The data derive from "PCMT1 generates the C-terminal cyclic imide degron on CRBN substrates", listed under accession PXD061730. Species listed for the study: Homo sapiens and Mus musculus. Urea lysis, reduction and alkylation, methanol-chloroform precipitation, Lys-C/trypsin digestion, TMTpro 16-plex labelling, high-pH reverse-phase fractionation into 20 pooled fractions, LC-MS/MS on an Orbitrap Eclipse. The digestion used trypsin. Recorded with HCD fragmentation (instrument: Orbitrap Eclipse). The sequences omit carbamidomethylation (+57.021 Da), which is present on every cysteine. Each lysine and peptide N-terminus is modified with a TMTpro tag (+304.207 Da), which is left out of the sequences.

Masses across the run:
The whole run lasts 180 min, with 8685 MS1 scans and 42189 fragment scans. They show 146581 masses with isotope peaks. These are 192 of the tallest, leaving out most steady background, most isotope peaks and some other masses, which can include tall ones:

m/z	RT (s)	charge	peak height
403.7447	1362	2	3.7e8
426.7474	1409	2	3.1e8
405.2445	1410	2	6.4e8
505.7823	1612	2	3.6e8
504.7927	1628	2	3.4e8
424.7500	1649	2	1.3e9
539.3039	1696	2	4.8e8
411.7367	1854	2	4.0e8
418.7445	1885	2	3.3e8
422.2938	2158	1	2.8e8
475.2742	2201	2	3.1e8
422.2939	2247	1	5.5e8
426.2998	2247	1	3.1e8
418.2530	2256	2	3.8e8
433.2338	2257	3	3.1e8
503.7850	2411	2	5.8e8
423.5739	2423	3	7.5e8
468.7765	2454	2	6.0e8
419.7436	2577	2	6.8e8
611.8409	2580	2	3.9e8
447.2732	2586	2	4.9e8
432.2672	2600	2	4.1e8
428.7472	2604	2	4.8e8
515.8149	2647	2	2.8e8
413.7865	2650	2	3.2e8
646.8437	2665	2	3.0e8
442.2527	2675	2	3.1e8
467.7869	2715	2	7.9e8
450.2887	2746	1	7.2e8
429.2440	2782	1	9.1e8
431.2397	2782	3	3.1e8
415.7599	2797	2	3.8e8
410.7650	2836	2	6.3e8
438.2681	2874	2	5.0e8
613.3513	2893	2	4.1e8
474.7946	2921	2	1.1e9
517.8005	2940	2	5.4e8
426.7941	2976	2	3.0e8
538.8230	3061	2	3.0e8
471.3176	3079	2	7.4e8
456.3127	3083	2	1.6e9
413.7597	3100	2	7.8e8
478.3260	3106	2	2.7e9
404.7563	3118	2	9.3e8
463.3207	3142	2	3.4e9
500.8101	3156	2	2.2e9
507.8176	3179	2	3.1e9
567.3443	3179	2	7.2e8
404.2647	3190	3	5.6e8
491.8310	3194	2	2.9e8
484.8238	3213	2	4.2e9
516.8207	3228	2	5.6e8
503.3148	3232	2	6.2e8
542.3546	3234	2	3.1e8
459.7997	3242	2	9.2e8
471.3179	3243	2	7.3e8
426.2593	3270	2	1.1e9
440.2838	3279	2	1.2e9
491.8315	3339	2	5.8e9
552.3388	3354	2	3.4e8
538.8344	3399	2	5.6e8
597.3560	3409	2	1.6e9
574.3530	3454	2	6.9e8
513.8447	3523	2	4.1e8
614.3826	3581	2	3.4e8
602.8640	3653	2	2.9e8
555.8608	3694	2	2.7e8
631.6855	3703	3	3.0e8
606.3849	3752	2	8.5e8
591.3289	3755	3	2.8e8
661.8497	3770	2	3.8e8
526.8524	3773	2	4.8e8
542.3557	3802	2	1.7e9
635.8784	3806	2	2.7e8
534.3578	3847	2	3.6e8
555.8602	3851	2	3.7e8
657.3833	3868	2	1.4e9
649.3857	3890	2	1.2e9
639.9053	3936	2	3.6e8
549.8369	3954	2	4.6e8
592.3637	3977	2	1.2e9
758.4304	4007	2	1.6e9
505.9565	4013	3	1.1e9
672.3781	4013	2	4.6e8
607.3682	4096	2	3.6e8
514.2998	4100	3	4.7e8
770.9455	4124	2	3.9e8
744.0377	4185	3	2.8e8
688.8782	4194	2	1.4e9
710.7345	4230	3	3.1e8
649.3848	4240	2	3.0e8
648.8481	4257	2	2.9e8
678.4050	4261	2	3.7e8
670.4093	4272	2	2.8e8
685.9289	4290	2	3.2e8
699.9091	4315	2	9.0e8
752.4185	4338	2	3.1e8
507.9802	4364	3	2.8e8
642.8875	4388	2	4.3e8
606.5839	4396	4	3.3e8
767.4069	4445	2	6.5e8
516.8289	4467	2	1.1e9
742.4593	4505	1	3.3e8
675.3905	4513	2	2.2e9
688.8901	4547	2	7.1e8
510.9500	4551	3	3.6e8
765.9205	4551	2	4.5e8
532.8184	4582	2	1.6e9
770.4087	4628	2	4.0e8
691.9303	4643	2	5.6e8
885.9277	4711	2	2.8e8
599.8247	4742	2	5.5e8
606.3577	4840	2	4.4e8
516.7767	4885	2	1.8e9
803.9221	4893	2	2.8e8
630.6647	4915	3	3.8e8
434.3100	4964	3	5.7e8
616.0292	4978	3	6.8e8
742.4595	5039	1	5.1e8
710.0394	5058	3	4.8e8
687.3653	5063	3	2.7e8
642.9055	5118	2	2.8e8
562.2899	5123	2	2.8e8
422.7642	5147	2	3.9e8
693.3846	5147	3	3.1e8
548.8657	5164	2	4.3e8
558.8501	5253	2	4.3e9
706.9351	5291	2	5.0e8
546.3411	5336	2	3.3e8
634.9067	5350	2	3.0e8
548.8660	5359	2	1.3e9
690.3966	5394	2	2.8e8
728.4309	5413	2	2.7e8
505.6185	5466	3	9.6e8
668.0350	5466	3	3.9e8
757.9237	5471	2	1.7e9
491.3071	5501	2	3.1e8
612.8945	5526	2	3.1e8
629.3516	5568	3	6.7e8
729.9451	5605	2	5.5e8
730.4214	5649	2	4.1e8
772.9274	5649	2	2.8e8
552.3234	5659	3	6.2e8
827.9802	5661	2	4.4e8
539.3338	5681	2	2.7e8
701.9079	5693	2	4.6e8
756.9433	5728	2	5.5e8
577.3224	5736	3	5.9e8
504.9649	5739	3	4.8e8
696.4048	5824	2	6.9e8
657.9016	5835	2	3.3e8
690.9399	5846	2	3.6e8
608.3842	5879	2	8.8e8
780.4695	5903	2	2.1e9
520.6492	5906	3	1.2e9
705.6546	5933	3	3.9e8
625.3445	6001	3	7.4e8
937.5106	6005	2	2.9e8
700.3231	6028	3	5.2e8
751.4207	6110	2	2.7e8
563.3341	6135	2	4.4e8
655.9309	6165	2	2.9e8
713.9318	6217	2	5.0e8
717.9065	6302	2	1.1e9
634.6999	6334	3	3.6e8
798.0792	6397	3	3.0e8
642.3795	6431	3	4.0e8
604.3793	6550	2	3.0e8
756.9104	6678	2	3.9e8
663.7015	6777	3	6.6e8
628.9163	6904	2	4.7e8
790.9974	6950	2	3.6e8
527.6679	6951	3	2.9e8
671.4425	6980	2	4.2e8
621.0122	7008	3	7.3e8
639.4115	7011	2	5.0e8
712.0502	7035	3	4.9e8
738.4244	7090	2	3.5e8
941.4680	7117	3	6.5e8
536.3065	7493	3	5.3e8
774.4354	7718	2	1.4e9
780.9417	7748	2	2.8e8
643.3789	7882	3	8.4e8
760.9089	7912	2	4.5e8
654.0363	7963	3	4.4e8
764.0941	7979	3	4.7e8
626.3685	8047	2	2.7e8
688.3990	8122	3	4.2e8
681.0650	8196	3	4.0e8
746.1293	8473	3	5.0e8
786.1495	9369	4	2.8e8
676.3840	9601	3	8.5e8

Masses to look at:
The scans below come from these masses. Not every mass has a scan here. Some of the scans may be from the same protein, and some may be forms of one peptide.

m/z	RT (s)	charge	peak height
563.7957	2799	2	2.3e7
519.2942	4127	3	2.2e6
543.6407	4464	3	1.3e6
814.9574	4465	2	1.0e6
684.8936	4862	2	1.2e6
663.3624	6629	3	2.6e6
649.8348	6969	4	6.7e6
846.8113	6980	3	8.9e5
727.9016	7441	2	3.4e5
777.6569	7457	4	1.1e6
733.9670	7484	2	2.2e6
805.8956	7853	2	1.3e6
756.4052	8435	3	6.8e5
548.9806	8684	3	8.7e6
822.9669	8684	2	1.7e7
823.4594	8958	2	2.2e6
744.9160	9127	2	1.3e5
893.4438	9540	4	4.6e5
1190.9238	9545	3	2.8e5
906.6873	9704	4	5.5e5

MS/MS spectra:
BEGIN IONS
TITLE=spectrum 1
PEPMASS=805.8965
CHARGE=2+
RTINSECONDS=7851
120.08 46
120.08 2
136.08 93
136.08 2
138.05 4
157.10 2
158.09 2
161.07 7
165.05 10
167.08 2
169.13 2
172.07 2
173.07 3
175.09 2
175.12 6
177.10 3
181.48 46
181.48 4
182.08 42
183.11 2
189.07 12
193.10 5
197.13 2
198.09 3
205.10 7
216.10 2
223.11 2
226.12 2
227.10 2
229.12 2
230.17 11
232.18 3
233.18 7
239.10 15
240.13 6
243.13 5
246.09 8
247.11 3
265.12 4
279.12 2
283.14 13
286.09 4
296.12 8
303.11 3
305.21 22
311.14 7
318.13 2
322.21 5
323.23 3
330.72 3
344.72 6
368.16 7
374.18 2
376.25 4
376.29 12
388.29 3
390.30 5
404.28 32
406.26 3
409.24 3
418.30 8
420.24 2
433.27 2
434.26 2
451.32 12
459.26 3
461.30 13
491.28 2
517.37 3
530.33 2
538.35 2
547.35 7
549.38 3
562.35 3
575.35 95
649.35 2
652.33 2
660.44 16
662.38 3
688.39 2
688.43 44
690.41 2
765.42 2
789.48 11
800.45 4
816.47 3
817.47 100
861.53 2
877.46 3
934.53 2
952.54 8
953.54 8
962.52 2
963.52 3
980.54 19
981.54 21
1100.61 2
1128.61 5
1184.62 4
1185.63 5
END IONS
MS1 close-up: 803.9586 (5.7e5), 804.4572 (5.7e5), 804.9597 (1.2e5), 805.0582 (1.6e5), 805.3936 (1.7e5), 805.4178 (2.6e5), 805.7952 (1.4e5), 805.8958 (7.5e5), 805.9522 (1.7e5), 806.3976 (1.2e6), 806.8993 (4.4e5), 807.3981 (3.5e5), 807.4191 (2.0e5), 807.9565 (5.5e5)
Top hit: VGNIEYFGMGGY (99%)
Peak assignments: {"imm. F": 120.08, "imm. Y": 136.08, "int GM-CO": 161.07, "int GN": 172.07, "int FG-CO": 177.10, "y1": 182.08, "int GM": 189.07, "int FG": 205.10, "y2": 239.10, "int IE": 243.13, "int GMG": 246.09, "int YF-CO": 283.14, "y3": 296.12, "int GMGG": 303.11, "whole tag": 305.21, "int YF": 311.14, "int YFG": 368.16, "a1": 376.29, "b1": 404.28, "b2": 461.30, "a3": 547.35, "b3": 575.35, "a4": 660.44, "b4": 688.43, "a5": 789.48, "b5-NH3": 800.45, "b5": 817.47, "a6": 952.54, "a6 13C": 953.54, "b6-H2O": 962.52, "b6": 980.54, "b6 13C": 981.54, "b8": 1184.62, "b8 13C": 1185.63}

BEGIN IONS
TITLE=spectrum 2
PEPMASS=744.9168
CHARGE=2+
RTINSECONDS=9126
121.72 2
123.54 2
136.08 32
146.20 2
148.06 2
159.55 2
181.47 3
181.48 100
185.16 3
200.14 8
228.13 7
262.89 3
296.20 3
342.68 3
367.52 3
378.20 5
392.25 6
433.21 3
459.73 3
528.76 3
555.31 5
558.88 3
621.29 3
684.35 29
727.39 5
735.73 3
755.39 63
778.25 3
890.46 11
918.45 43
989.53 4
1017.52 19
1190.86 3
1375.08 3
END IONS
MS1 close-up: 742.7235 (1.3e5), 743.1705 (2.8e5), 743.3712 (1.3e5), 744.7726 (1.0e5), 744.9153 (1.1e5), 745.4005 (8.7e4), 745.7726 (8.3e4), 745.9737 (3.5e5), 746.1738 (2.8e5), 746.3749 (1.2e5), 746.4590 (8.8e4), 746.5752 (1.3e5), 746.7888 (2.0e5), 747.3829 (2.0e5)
Top hit: SYEAYVLNII (99%)
Peak assignments: {"imm. Y": 136.08, "int LN-CO": 200.14, "int LN": 228.13, "b1": 392.25, "b2": 555.31, "b3": 684.35, "a4": 727.39, "b4": 755.39, "a5": 890.46, "b5": 918.45, "a6": 989.53, "b6": 1017.52}

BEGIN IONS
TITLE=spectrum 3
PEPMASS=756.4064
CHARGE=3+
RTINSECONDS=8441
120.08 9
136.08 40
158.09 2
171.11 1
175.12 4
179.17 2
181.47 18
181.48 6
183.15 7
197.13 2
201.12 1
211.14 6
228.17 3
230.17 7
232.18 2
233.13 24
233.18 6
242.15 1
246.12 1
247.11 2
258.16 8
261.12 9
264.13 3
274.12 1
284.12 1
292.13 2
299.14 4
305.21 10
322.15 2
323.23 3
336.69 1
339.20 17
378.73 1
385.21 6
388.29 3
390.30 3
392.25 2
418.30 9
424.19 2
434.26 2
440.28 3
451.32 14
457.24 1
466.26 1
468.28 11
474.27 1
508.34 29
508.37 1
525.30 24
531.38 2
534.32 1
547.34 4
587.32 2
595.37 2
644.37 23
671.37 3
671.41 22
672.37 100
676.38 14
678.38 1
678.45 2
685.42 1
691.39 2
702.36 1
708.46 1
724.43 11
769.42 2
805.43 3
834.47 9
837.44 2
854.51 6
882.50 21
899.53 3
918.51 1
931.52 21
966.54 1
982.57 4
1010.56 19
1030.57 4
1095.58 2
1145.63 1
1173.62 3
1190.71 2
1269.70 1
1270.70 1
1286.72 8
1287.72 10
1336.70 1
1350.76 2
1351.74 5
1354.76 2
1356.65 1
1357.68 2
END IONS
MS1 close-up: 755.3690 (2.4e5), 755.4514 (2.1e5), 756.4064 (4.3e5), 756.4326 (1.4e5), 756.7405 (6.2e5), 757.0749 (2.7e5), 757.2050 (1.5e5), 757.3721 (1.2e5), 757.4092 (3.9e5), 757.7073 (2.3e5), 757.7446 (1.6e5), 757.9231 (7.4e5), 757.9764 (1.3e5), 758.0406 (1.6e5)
Top hit: YGFPLQYYPYYGK (99%)
Peak assignments: {"imm. F": 120.08, "imm. Y": 136.08, "int PL-CO": 183.15, "int PL": 211.14, "int YP-CO": 233.13, "int LQ": 242.15, "int YP": 261.12, "int QY-CO": 264.13, "int QY": 292.13, "whole tag": 305.21, "int PLQ": 339.20, "int YYP": 424.19, "a1": 440.28, "y1": 451.32, "y5²⁺": 466.26, "b1": 468.28, "y2": 508.34, "b2": 525.30, "a3": 644.37, "y3": 671.41, "b3": 672.37, "b4": 769.42, "y4": 834.47, "a5": 854.51, "b5": 882.50, "y5": 931.52, "a6": 982.57, "b6": 1010.56, "a7": 1145.63, "b7": 1173.62, "b8": 1336.70}

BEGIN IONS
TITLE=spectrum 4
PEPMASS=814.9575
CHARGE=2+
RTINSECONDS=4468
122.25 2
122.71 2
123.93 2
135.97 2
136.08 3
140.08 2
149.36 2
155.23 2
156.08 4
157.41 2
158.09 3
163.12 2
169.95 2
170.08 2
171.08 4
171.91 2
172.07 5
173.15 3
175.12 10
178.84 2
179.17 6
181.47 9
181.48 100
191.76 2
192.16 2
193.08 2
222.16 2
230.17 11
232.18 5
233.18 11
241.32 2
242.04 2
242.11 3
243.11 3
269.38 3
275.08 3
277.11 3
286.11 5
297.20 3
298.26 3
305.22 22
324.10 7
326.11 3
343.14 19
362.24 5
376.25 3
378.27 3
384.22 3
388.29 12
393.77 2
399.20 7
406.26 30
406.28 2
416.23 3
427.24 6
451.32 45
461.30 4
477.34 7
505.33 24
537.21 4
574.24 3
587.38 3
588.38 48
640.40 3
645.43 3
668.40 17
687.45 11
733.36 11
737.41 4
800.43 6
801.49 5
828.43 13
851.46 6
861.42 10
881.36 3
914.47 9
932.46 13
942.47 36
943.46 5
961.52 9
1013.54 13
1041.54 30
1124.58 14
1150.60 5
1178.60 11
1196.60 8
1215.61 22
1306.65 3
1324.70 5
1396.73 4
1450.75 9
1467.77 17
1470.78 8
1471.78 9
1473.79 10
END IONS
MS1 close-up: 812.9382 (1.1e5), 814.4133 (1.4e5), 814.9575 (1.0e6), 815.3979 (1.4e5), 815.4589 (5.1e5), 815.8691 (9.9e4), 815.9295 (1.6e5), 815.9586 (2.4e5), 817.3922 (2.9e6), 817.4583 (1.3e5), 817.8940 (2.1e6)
Top hit: TVYCNVHK (99%)
Peak assignments: {"imm. Y": 136.08, "whole tag": 305.22, "a1": 378.27, "b1": 406.26, "y1": 451.32, "a2": 477.34, "b2": 505.33, "int VYCN": 537.21, "y2": 588.38, "a3": 640.40, "b3": 668.40, "y3": 687.45, "a4": 800.43, "y4": 801.49, "b4": 828.43, "a5": 914.47, "b5": 942.47, "y5": 961.52, "a6": 1013.54, "b6": 1041.54, "y6": 1124.58, "a7": 1150.60, "b7": 1178.60}

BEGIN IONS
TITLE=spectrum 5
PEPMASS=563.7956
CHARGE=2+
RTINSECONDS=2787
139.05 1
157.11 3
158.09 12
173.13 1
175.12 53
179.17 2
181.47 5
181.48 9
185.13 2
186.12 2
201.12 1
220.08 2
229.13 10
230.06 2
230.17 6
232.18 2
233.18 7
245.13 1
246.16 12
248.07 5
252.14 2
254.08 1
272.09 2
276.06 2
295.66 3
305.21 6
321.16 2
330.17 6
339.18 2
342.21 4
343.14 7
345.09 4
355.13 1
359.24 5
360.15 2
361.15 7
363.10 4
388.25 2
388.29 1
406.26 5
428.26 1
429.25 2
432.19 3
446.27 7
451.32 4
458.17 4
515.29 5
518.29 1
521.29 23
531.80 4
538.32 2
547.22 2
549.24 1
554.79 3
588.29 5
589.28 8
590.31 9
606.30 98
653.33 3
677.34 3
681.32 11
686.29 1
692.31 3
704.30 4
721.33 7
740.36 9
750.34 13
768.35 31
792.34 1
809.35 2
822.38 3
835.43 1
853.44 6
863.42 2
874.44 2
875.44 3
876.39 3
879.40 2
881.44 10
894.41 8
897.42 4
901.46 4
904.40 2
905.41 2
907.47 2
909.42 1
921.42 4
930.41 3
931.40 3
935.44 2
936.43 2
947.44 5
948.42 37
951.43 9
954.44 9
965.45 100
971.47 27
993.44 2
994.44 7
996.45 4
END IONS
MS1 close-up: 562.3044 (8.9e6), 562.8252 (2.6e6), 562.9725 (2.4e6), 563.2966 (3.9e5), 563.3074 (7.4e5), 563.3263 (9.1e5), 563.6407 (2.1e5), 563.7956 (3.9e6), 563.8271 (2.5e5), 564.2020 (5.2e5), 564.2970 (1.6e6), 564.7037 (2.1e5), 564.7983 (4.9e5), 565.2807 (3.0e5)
Top hit: TDCSLAR (99%)
Peak assignments: {"y1-H2O": 157.11, "y1-NH3": 158.09, "int SL-CO": 173.13, "y1": 175.12, "int LA": 185.13, "int SL": 201.12, "int CS-CO": 220.08, "y2-NH3": 229.13, "int CS-H2O": 230.06, "y2": 246.16, "int CS": 248.07, "int DC": 276.06, "whole tag": 305.21, "y3-NH3": 342.21, "int CSL-H2O": 343.14, "int DCS-H2O": 345.09, "y3": 359.24, "int CSL": 361.15, "int DCS": 363.10, "b1": 406.26, "y4-H2O": 428.26, "y4-NH3": 429.25, "int CSLA": 432.19, "y4": 446.27, "b2": 521.29, "p-H2O²⁺": 554.79, "y5-H2O": 588.29, "y5-NH3": 589.28, "y5": 606.30, "a3": 653.33, "b3": 681.32, "y6-NH3": 704.30, "y6": 721.33, "a4": 740.36, "b4-H2O": 750.34, "b4": 768.35, "a5": 853.44, "b5-H2O": 863.42, "b5": 881.44}

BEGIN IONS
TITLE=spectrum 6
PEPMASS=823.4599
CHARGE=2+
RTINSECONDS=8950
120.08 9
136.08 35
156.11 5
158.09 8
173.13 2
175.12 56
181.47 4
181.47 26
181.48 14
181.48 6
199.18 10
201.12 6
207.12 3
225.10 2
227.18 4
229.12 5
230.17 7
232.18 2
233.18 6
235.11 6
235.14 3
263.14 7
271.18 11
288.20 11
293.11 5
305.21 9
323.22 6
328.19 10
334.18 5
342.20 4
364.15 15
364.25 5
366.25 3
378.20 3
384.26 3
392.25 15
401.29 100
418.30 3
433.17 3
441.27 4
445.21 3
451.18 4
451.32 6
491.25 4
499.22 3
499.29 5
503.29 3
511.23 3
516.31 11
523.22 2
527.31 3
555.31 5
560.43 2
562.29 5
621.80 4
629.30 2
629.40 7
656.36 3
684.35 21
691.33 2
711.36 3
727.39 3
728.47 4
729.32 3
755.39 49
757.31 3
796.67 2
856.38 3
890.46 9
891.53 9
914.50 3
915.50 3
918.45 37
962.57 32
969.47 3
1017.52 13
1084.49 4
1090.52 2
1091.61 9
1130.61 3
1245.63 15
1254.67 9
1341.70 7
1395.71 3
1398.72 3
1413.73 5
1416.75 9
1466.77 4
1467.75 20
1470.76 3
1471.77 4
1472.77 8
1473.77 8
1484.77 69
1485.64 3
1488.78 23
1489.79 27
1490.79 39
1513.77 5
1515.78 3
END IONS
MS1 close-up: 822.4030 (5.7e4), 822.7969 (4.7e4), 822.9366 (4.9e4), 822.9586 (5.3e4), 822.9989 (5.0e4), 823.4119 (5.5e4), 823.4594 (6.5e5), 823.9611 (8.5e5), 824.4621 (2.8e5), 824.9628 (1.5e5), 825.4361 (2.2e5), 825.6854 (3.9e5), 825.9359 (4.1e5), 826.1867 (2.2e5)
Relative to scan 2, this peptide measures about 157.09 Da heavier. The peaks in common include that scan's b1, b2, b3, b4, b5 and b6.
Top hit: SYEAYVLN[+0.9840]IIR (99%)
Peak assignments: {"imm. Y": 136.08, "y1-NH3": 158.09, "y1": 175.12, "int II-CO": 199.18, "int LN[+0.9840]-CO": 201.12, "int II": 227.18, "int LN[+0.9840]": 229.12, "int AY": 235.11, "int YV-CO": 235.14, "int YV": 263.14, "y2-NH3": 271.18, "y2": 288.20, "int YE": 293.11, "whole tag": 305.21, "int VLN[+0.9840]": 328.19, "int AYV": 334.18, "int LN[+0.9840]I": 342.20, "int YEA": 364.15, "a1": 364.25, "y3-NH3": 384.26, "b1": 392.25, "y3": 401.29, "int VLN[+0.9840]I": 441.27, "int YVLN[+0.9840]": 491.25, "y4-NH3": 499.29, "y4": 516.31, "a2": 527.31, "b2": 555.31, "y5": 629.40, "a3": 656.36, "b3": 684.35, "a4": 727.39, "y6": 728.47, "b4": 755.39, "a5": 890.46, "y7": 891.53, "b5": 918.45, "y8": 962.57, "b6": 1017.52, "y9": 1091.61, "b7": 1130.61, "b8": 1245.63, "y10": 1254.67, "b9-NH3": 1341.70}

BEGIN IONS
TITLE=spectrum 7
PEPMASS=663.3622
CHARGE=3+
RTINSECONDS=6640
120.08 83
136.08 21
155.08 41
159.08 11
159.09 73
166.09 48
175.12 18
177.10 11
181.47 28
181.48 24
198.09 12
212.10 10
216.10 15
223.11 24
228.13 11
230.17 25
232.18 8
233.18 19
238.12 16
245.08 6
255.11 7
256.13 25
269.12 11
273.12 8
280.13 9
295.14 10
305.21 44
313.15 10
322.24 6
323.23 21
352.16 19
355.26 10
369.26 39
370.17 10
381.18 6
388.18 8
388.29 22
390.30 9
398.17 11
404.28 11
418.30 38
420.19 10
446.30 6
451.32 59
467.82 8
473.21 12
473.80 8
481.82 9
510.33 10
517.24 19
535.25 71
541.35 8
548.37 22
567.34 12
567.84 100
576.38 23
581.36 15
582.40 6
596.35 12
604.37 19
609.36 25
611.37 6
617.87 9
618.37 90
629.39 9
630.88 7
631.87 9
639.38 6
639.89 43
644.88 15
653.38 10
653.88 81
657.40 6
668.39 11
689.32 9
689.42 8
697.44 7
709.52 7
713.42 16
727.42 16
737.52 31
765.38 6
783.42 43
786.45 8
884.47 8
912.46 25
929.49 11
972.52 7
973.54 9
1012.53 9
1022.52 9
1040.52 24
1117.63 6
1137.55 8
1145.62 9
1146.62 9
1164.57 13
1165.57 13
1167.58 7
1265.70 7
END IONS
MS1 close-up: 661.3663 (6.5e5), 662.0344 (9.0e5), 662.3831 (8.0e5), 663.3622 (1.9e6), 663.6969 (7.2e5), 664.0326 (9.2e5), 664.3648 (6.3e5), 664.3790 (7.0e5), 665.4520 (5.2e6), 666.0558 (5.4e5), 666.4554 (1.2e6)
Top hit: KPGAGDTAFPGTGGF (99%)
Peak assignments: {"imm. F": 120.08, "y1": 166.09, "int GTG-H2O": 198.09, "int GTG": 216.10, "y2": 223.11, "int PGT-H2O": 238.12, "int PGT": 256.13, "int GTGG": 273.12, "y3": 280.13, "whole tag": 305.21, "int PGTG": 313.15, "b1²⁺": 369.26, "int PGTGG": 370.17, "y4": 381.18, "int PGAGD": 398.17, "y5-H2O": 420.19, "b3²⁺": 446.30, "b4²⁺": 481.82, "b5²⁺": 510.33, "y6-H2O": 517.24, "y6": 535.25, "b6²⁺": 567.84, "b7-H2O²⁺": 609.36, "b7²⁺": 618.37, "b8-H2O²⁺": 644.88, "b8²⁺": 653.88, "a1": 709.52, "b9²⁺": 727.42, "b1": 737.52}

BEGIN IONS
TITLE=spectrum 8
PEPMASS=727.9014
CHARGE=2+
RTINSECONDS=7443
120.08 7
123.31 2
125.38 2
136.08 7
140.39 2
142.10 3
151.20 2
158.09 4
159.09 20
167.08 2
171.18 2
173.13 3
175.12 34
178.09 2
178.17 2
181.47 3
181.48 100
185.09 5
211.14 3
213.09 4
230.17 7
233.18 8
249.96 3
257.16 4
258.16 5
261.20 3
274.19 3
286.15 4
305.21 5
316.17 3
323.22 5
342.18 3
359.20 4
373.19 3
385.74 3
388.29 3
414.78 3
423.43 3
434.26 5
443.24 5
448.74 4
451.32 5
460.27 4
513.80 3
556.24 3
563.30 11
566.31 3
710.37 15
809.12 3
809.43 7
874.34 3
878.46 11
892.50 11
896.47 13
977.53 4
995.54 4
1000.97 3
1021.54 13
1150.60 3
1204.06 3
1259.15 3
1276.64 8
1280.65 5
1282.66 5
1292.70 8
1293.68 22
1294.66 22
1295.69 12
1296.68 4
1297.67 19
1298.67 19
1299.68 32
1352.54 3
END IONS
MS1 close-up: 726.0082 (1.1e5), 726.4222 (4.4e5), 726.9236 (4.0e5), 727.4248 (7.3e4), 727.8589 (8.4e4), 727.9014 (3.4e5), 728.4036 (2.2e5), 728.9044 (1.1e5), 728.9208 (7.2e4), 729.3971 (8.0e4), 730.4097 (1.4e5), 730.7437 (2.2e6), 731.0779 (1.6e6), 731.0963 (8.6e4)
Top hit: EEFVSVWVR (99%)
Peak assignments: {"imm. F": 120.08, "y1-NH3": 158.09, "imm. W": 159.09, "y1": 175.12, "y2-NH3": 257.16, "y2": 274.19, "whole tag": 305.21, "int SVW": 373.19, "b1": 434.26, "y3-NH3": 443.24, "y3": 460.27, "b2": 563.30, "b3": 710.37, "b4": 809.43, "b5-H2O": 878.46, "y7": 892.50, "b5": 896.47, "b6-H2O": 977.53, "b6": 995.54, "y8": 1021.54}

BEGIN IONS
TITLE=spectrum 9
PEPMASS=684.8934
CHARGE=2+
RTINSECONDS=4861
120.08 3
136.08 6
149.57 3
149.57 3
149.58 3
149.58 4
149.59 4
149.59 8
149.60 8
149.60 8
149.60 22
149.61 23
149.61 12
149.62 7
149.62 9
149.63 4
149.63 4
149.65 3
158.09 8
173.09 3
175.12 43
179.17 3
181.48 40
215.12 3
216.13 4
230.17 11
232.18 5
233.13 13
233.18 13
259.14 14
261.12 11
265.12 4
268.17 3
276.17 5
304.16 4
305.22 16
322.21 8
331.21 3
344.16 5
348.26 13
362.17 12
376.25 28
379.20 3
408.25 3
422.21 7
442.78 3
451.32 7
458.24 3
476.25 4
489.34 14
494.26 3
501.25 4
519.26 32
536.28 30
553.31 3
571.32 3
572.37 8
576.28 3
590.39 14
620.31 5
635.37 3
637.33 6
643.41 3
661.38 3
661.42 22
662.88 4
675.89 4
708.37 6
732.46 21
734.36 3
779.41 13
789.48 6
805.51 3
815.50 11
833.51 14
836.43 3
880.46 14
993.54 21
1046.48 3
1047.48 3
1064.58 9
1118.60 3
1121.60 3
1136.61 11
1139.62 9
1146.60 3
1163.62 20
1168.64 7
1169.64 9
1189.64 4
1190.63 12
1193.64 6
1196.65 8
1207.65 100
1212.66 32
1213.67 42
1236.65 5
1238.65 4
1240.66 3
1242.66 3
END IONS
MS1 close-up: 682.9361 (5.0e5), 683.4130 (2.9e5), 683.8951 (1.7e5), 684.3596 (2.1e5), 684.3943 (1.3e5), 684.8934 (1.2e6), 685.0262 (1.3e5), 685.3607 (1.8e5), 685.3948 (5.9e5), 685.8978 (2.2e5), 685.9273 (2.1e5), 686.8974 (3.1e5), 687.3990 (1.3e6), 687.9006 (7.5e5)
Top hit: ALTAATPYTR (99%)
Peak assignments: {"imm. Y": 136.08, "y1-NH3": 158.09, "y1": 175.12, "y2-NH3": 259.14, "y2": 276.17, "whole tag": 305.22, "int TPY-H2O": 344.16, "a1": 348.26, "int TPY": 362.17, "b1": 376.25, "y3-NH3": 422.21, "b2": 489.34, "y4-NH3": 519.26, "y4": 536.28, "b3-H2O": 572.37, "b3": 590.39, "y5-NH3": 620.31, "y5": 637.33, "b4-H2O": 643.41, "b4": 661.42, "p-H2O²⁺": 675.89, "y6": 708.37, "b5": 732.46, "y7": 779.41, "a6": 805.51, "b6-H2O": 815.50, "b6": 833.51, "y8": 880.46, "y9": 993.54}

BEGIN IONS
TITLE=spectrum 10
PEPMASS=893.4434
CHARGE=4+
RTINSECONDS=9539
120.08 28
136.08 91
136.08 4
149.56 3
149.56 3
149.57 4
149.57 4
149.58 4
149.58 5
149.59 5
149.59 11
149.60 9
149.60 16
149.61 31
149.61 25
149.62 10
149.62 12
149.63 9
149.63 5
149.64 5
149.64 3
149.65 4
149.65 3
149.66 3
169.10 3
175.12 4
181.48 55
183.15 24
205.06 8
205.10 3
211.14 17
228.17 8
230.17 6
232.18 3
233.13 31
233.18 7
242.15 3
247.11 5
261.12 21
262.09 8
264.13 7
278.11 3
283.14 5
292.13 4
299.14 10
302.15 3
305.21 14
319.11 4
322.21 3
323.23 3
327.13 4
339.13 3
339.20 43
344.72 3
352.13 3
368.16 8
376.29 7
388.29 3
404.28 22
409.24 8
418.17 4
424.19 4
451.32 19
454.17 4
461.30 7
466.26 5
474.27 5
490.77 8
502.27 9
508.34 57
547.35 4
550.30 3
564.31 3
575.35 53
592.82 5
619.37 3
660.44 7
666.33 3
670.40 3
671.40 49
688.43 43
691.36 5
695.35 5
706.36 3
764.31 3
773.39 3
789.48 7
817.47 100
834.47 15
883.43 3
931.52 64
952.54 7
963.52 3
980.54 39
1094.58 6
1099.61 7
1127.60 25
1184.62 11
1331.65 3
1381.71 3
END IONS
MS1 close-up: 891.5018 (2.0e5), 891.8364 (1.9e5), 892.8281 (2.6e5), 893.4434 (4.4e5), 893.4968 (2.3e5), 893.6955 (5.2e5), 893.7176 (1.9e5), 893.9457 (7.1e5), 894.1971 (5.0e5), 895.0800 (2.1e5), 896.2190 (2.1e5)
Against scan 3, the neutral mass is about 1303.55 Da heavier. Shared peaks include that scan's y1, y2, y3, y4, y5 and y5²⁺.
Top hit: VGNIEYFGM[+15.9949]GGYYGFPLQYYPYYGK (99%)
Peak assignments: {"imm. F": 120.08, "imm. Y": 136.08, "int PL-CO": 183.15, "int GM[+15.9949]": 205.06, "int FG": 205.10, "int PL": 211.14, "int YP-CO": 233.13, "int LQ": 242.15, "int YP": 261.12, "int GM[+15.9949]G": 262.09, "int QY-CO": 264.13, "int GGY": 278.11, "int QY": 292.13, "int YY-CO": 299.14, "int GFP": 302.15, "whole tag": 305.21, "int GM[+15.9949]GG": 319.11, "int YY": 327.13, "int PLQ": 339.20, "int FGM[+15.9949]": 352.13, "int YFG": 368.16, "a1": 376.29, "b1": 404.28, "int YYP": 424.19, "y1": 451.32, "b2": 461.30, "y5²⁺": 466.26, "int PLQY": 502.27, "y2": 508.34, "a3": 547.35, "b3": 575.35, "a4": 660.44, "y3": 671.40, "b4": 688.43, "a5": 789.48, "b5": 817.47, "y4": 834.47, "y5": 931.52, "a6": 952.54, "b6": 980.54, "y6": 1094.58, "a7": 1099.61, "b7": 1127.60, "b8": 1184.62, "b9": 1331.65, "b11-CH4SO": 1381.71}

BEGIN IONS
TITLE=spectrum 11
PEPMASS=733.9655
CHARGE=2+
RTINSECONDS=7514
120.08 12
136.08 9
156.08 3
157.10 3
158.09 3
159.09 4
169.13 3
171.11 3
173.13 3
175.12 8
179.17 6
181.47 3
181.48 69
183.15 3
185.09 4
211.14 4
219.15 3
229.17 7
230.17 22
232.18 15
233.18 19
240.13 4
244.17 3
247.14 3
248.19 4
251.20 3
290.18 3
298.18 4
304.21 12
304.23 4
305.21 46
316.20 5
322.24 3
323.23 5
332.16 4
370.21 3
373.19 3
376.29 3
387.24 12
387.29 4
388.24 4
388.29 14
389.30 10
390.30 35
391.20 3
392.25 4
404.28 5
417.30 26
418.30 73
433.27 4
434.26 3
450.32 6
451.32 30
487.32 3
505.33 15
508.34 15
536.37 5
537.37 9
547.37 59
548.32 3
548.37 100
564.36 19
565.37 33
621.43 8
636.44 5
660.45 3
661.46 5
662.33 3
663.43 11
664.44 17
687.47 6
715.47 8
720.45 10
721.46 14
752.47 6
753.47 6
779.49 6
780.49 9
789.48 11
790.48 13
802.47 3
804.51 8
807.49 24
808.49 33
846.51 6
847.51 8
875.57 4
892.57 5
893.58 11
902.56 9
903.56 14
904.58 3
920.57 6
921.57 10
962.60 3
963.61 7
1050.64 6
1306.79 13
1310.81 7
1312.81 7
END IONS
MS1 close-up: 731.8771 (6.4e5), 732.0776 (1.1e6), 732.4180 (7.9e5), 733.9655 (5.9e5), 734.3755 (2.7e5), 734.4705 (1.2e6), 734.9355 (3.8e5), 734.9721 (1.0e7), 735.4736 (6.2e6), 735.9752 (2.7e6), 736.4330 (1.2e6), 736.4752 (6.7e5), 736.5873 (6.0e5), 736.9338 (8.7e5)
Top hit: LSPIMLGK (99%)
Peak assignments: {"whole tag": 305.21, "a1": 390.30, "b1": 418.30, "y1": 451.32, "b2-H2O": 487.32, "b2": 505.33, "y2": 508.34, "y3": 621.43, "a4": 687.47, "b4": 715.47, "y4": 752.47, "b5": 846.51, "y6": 962.60}

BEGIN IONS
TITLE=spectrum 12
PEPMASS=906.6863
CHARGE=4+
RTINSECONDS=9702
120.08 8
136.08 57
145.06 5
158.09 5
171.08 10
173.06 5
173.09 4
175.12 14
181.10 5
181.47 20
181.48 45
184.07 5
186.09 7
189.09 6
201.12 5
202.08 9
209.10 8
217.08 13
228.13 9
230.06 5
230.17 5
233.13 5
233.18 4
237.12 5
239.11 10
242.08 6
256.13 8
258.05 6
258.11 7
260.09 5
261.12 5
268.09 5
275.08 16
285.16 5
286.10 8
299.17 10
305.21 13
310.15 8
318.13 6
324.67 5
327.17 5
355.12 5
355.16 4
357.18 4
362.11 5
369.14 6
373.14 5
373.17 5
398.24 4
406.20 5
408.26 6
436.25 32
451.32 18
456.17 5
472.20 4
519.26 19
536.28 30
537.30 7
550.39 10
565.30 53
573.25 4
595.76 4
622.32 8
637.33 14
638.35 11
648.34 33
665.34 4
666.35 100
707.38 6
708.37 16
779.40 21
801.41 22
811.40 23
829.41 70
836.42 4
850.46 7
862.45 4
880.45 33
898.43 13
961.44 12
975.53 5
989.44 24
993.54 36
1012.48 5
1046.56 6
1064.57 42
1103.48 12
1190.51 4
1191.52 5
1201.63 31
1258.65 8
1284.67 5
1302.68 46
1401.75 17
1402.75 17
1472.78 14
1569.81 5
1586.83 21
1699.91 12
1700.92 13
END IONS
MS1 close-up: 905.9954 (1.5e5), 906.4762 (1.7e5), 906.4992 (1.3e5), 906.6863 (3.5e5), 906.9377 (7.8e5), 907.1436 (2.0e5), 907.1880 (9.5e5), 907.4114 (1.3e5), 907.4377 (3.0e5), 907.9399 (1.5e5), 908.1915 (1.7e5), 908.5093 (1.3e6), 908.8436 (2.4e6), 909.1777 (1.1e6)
Against scan 9, the neutral mass is about 2254.94 Da heavier. The peaks in common include that scan's y1, y4, y5, y6, y7, y8 and y9.
Top hit: METYCNSGSTDTSSVINAVTHALTAATPYTR (99%)
Peak assignments: {"imm. Y": 136.08, "int SG": 145.06, "y1-NH3": 158.09, "int ST-H2O": 171.08, "int TA": 173.09, "y1": 175.12, "int NS-H2O": 184.07, "int NA": 186.09, "int ST": 189.09, "int VT": 201.12, "int NS": 202.08, "int HA": 209.10, "int TD": 217.08, "int IN": 228.13, "int PY-CO": 233.13, "int TH": 239.11, "int PY": 261.12, "int CN": 275.08, "int NAV": 285.16, "int INA": 299.17, "whole tag": 305.21, "int THA": 310.15, "int TDT": 318.13, "int CNS": 362.11, "int VINA": 398.24, "a1": 408.26, "b1": 436.25, "y4-NH3": 519.26, "y4": 536.28, "a2": 537.30, "b2": 565.30, "y5": 637.33, "a3": 638.35, "b3-H2O": 648.34, "b3": 666.35, "y6": 708.37, "y7": 779.40, "a4": 801.41, "b4-H2O": 811.40, "b4": 829.41, "y16²⁺": 850.46, "y8-H2O": 862.45, "y8": 880.45, "a5": 961.44, "y9-H2O": 975.53, "b5": 989.44, "y9": 993.54, "y10-H2O": 1046.56, "y10": 1064.57, "b6": 1103.48, "b7": 1190.51, "b7 13C": 1191.52, "y11": 1201.63, "y12-H2O": 1284.67, "y12": 1302.68, "y13": 1401.75, "y13 13C": 1402.75, "y14": 1472.78, "y15-NH3": 1569.81, "y15": 1586.83, "y16": 1699.91, "y16 13C": 1700.92}

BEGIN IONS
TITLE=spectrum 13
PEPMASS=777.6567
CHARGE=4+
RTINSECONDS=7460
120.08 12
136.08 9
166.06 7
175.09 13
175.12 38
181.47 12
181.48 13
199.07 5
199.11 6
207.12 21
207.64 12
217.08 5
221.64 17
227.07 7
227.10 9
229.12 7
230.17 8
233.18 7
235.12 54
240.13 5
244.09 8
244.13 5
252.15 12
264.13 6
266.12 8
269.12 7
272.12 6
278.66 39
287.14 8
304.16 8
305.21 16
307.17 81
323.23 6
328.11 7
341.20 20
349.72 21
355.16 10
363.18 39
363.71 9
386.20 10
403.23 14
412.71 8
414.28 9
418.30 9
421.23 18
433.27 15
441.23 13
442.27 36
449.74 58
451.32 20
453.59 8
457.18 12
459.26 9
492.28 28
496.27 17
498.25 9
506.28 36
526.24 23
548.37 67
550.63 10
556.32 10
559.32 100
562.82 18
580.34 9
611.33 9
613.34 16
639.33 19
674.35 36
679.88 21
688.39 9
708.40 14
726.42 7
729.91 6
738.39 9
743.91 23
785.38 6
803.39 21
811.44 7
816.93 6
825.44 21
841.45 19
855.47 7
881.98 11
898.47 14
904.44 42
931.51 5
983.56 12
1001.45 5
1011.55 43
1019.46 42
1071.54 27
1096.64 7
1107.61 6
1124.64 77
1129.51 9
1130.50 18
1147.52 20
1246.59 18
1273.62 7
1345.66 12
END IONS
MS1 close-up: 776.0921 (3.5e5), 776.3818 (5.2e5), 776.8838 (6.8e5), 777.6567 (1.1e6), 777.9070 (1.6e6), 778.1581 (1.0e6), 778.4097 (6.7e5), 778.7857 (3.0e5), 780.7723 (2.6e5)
Top hit: HNGIDGLIPHQYIVVQDTEDGVVER (99%)
Peak assignments: {"imm. Y": 136.08, "y1": 175.12, "int DT-H2O": 199.07, "int PH-CO": 207.12, "int DT": 217.08, "b1²⁺": 221.64, "int ID": 229.12, "int PH": 235.12, "int QD": 244.09, "int HQ": 266.12, "int DGV": 272.12, "b2²⁺": 278.66, "y2-NH3": 287.14, "y2": 304.16, "whole tag": 305.21, "b3²⁺": 307.17, "int PHQ": 363.18, "b4²⁺": 363.71, "y3-NH3": 386.20, "y3": 403.23, "b5-NH3²⁺": 412.71, "a1": 414.28, "b5²⁺": 421.23, "b6-NH3²⁺": 441.23, "b1": 442.27, "b6²⁺": 449.74, "b10³⁺": 453.59, "b11³⁺": 496.27, "b7²⁺": 506.28, "int PHQY": 526.24, "b12³⁺": 550.63, "b2": 556.32, "y5": 559.32, "b8²⁺": 562.82, "b3": 613.34, "int PHQYI": 639.33, "y6": 674.35, "b10²⁺": 679.88, "b4": 726.42, "int PHQYIV": 738.39, "b11²⁺": 743.91, "y7-H2O": 785.38, "y7": 803.39, "b12-NH3²⁺": 816.93, "b12²⁺": 825.44, "b5": 841.45, "b13²⁺": 881.98, "b6": 898.47, "y8": 904.44, "b14²⁺": 931.51, "a7": 983.56, "y9-H2O": 1001.45, "b7": 1011.55, "y9": 1019.46, "a8": 1096.64, "b8-NH3": 1107.61, "b8": 1124.64, "y10-H2O": 1129.51, "y10-NH3": 1130.50, "y10": 1147.52, "y11": 1246.59, "y12": 1345.66}

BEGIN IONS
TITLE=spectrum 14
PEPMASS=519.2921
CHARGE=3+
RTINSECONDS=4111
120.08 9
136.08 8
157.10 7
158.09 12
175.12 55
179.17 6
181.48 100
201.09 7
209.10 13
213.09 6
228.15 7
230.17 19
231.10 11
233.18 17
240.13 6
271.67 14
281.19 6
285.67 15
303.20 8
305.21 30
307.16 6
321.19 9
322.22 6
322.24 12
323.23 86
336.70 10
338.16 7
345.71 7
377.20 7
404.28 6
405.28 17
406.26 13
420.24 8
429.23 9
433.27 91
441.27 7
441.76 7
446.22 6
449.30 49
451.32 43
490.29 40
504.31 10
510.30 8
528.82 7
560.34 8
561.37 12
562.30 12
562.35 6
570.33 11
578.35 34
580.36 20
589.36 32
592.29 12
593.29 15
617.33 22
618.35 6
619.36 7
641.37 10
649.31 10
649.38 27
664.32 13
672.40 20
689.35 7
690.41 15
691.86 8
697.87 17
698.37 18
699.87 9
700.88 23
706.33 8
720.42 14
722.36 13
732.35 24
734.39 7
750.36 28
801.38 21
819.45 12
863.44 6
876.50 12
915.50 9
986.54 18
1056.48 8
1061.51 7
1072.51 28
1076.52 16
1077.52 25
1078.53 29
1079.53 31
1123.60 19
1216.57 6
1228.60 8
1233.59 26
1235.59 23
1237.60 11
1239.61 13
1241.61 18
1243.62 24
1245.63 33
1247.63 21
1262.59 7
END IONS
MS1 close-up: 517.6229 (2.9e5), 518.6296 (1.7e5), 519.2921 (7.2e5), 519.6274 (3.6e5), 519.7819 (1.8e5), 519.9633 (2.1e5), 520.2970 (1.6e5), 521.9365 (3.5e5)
Top hit: QHWTM[+15.9949]TK (30%)
Peak assignments: {"b2²⁺": 285.67, "whole tag": 305.21, "a1": 405.28, "b4²⁺": 429.23, "b1": 433.27, "y1": 451.32, "y6²⁺": 562.30, "b2": 570.33, "y6": 1123.60}

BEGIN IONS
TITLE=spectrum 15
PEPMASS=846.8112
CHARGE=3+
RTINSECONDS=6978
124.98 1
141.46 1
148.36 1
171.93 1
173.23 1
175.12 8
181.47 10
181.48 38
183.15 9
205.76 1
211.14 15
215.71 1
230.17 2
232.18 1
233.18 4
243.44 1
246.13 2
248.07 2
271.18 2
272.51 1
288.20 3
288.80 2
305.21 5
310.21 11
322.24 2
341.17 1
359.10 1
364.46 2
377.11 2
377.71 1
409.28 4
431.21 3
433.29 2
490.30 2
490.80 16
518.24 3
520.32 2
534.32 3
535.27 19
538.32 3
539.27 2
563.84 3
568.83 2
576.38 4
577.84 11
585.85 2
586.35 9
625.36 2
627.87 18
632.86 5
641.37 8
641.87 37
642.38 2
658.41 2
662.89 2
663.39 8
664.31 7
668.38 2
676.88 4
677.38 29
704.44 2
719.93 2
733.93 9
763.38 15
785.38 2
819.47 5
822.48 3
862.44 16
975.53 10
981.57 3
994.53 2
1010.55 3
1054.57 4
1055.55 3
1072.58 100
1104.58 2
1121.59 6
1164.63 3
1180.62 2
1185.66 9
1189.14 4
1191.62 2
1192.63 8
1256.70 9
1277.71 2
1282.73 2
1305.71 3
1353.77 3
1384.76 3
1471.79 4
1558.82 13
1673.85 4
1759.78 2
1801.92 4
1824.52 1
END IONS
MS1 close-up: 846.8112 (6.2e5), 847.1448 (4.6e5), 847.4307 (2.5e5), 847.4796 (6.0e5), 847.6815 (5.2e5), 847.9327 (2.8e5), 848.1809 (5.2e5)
Top hit: KQDSSQAIPLVVESCIR (99%)
Peak assignments: {"y1": 175.12, "int IP-CO": 183.15, "int IP": 211.14, "int SC": 248.07, "y2-NH3": 271.18, "y2": 288.20, "whole tag": 305.21, "int PLV": 310.21, "int ESC-H2O": 359.10, "int ESC": 377.11, "int PLVV": 409.28, "y3-NH3": 431.21, "b2²⁺": 433.29, "b3²⁺": 490.80, "y4-NH3": 518.24, "b4²⁺": 534.32, "y4": 535.27, "int PLVVE": 538.32, "b5-H2O²⁺": 568.83, "b5²⁺": 577.84, "int PLVVES": 625.36, "b6-H2O²⁺": 632.86, "b6²⁺": 641.87, "y5": 664.31, "b7-H2O²⁺": 668.38, "b7²⁺": 677.38, "b8²⁺": 733.93, "y6": 763.38, "y7": 862.44, "y8": 975.53, "y9-H2O": 1054.57, "y9-NH3": 1055.55, "y9": 1072.58, "y10": 1185.66, "y11": 1256.70, "b6": 1282.73, "b7": 1353.77, "y12": 1384.76, "y13": 1471.79, "y14": 1558.82, "y15": 1673.85, "y16": 1801.92}

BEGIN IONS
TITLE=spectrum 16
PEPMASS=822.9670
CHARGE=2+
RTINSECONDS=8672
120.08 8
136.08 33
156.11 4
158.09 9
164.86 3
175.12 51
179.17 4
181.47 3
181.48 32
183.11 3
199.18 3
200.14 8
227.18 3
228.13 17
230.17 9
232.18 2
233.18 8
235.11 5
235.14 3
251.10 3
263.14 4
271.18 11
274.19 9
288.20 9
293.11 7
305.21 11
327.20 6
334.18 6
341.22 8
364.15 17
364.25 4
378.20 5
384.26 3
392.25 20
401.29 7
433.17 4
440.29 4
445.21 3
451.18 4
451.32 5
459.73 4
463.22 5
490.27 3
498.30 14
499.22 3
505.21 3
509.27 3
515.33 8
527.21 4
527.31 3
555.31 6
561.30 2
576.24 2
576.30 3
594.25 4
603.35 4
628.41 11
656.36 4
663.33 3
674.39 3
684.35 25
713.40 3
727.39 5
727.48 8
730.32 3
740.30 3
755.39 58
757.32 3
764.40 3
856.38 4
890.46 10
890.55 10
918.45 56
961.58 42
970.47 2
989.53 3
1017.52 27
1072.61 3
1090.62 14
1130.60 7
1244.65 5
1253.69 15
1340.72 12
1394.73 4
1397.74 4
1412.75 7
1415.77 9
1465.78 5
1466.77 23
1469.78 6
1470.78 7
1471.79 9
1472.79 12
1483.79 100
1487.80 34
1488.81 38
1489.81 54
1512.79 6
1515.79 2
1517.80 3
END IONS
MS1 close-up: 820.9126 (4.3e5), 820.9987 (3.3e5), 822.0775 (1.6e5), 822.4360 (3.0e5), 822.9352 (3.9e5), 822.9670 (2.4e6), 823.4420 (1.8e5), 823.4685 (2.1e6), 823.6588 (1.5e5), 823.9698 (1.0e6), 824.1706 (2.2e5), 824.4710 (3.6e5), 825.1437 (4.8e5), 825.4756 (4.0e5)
Against scan 6, the neutral mass is about 0.99 Da lighter. Shared peaks include that scan's b3, b4, b5, b6, b7, y1, y2 and y3. Shifted by that mass: that scan's b8 to 1244.65, y4 to 515.33, y5 to 628.41, y6 to 727.48, y7 to 890.55.
Top hit: SYEAYVLNIIR (99%)
Peak assignments: {"imm. Y": 136.08, "y1-NH3": 158.09, "y1": 175.12, "int II-CO": 199.18, "int LN-CO": 200.14, "int II": 227.18, "int LN": 228.13, "int AY": 235.11, "int YV-CO": 235.14, "int YV": 263.14, "y2-NH3": 271.18, "y2": 288.20, "int YE": 293.11, "whole tag": 305.21, "int VLN": 327.20, "int AYV": 334.18, "int LNI": 341.22, "int YEA": 364.15, "a1": 364.25, "y3-NH3": 384.26, "b1": 392.25, "y3": 401.29, "int VLNI": 440.29, "int EAYV": 463.22, "int YVLN": 490.27, "y4-NH3": 498.30, "y4": 515.33, "int YEAY": 527.21, "a2": 527.31, "b2": 555.31, "y5": 628.41, "a3": 656.36, "b3": 684.35, "a4": 727.39, "y6": 727.48, "b4": 755.39, "a5": 890.46, "y7": 890.55, "b5": 918.45, "y8": 961.58, "a6": 989.53, "b6": 1017.52, "y9-H2O": 1072.61, "y9": 1090.62, "b7": 1130.60, "b8": 1244.65, "y10": 1253.69}

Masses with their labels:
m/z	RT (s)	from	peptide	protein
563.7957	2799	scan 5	TDCSLAR	Srgap2
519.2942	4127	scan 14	QHWTM[+15.9949]TK (only a guess)	Trim28, if the peptide is right
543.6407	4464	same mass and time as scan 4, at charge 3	TVYCNVHK	Trim28
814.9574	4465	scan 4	TVYCNVHK	Trim28
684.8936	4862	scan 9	ALTAATPYTR	Bdh1
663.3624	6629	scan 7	KPGAGDTAFPGTGGF	Rbm14
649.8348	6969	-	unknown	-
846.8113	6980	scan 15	KQDSSQAIPLVVESCIR	Srgap2
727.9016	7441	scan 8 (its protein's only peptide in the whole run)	EEFVSVWVR	Snx10 (rests on one peptide)
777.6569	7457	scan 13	HNGIDGLIPHQYIVVQDTEDGVVER	Srgap2
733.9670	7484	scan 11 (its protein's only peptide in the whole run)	LSPIMLGK	Desi1 (rests on one peptide)
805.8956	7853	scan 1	VGNIEYFGMGGY	Atp1b1
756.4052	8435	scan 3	YGFPLQYYPYYGK	Atp1b1
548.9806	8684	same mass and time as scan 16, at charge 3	SYEAYVLNIIR	Atp1b1
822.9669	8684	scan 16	SYEAYVLNIIR	Atp1b1
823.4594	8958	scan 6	SYEAYVLN[+0.9840]IIR	Atp1b1
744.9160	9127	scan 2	SYEAYVLNII	Atp1b1
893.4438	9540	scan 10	VGNIEYFGM[+15.9949]GGYYGFPLQYYPYYGK	Atp1b1
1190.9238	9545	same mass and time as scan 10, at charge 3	VGNIEYFGM[+15.9949]GGYYGFPLQYYPYYGK	Atp1b1
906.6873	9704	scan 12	METYCNSGSTDTSSVINAVTHALTAATPYTR	Bdh1

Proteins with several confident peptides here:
- Scans 1, 2, 3, 6, 10 and 16: 5 peptides of Sodium/potassium-transporting ATPase subunit beta-1 (Atp1b1, P14094). These scans cover residues 97-107 and 225-249 of its 304 residues.
- Scans 5, 13 and 15: 3 peptides of SLIT-ROBO Rho GTPase-activating protein 2 (Srgap2, Q91Z67). These scans cover residues 484-490, 497-513 and 770-794 of its 1071 residues.
- Scans 9 and 12: 2 peptides of D-beta-hydroxybutyrate dehydrogenase, mitochondrial (Bdh1, Q80XN0). These scans cover residues 284-314 of its 343 residues.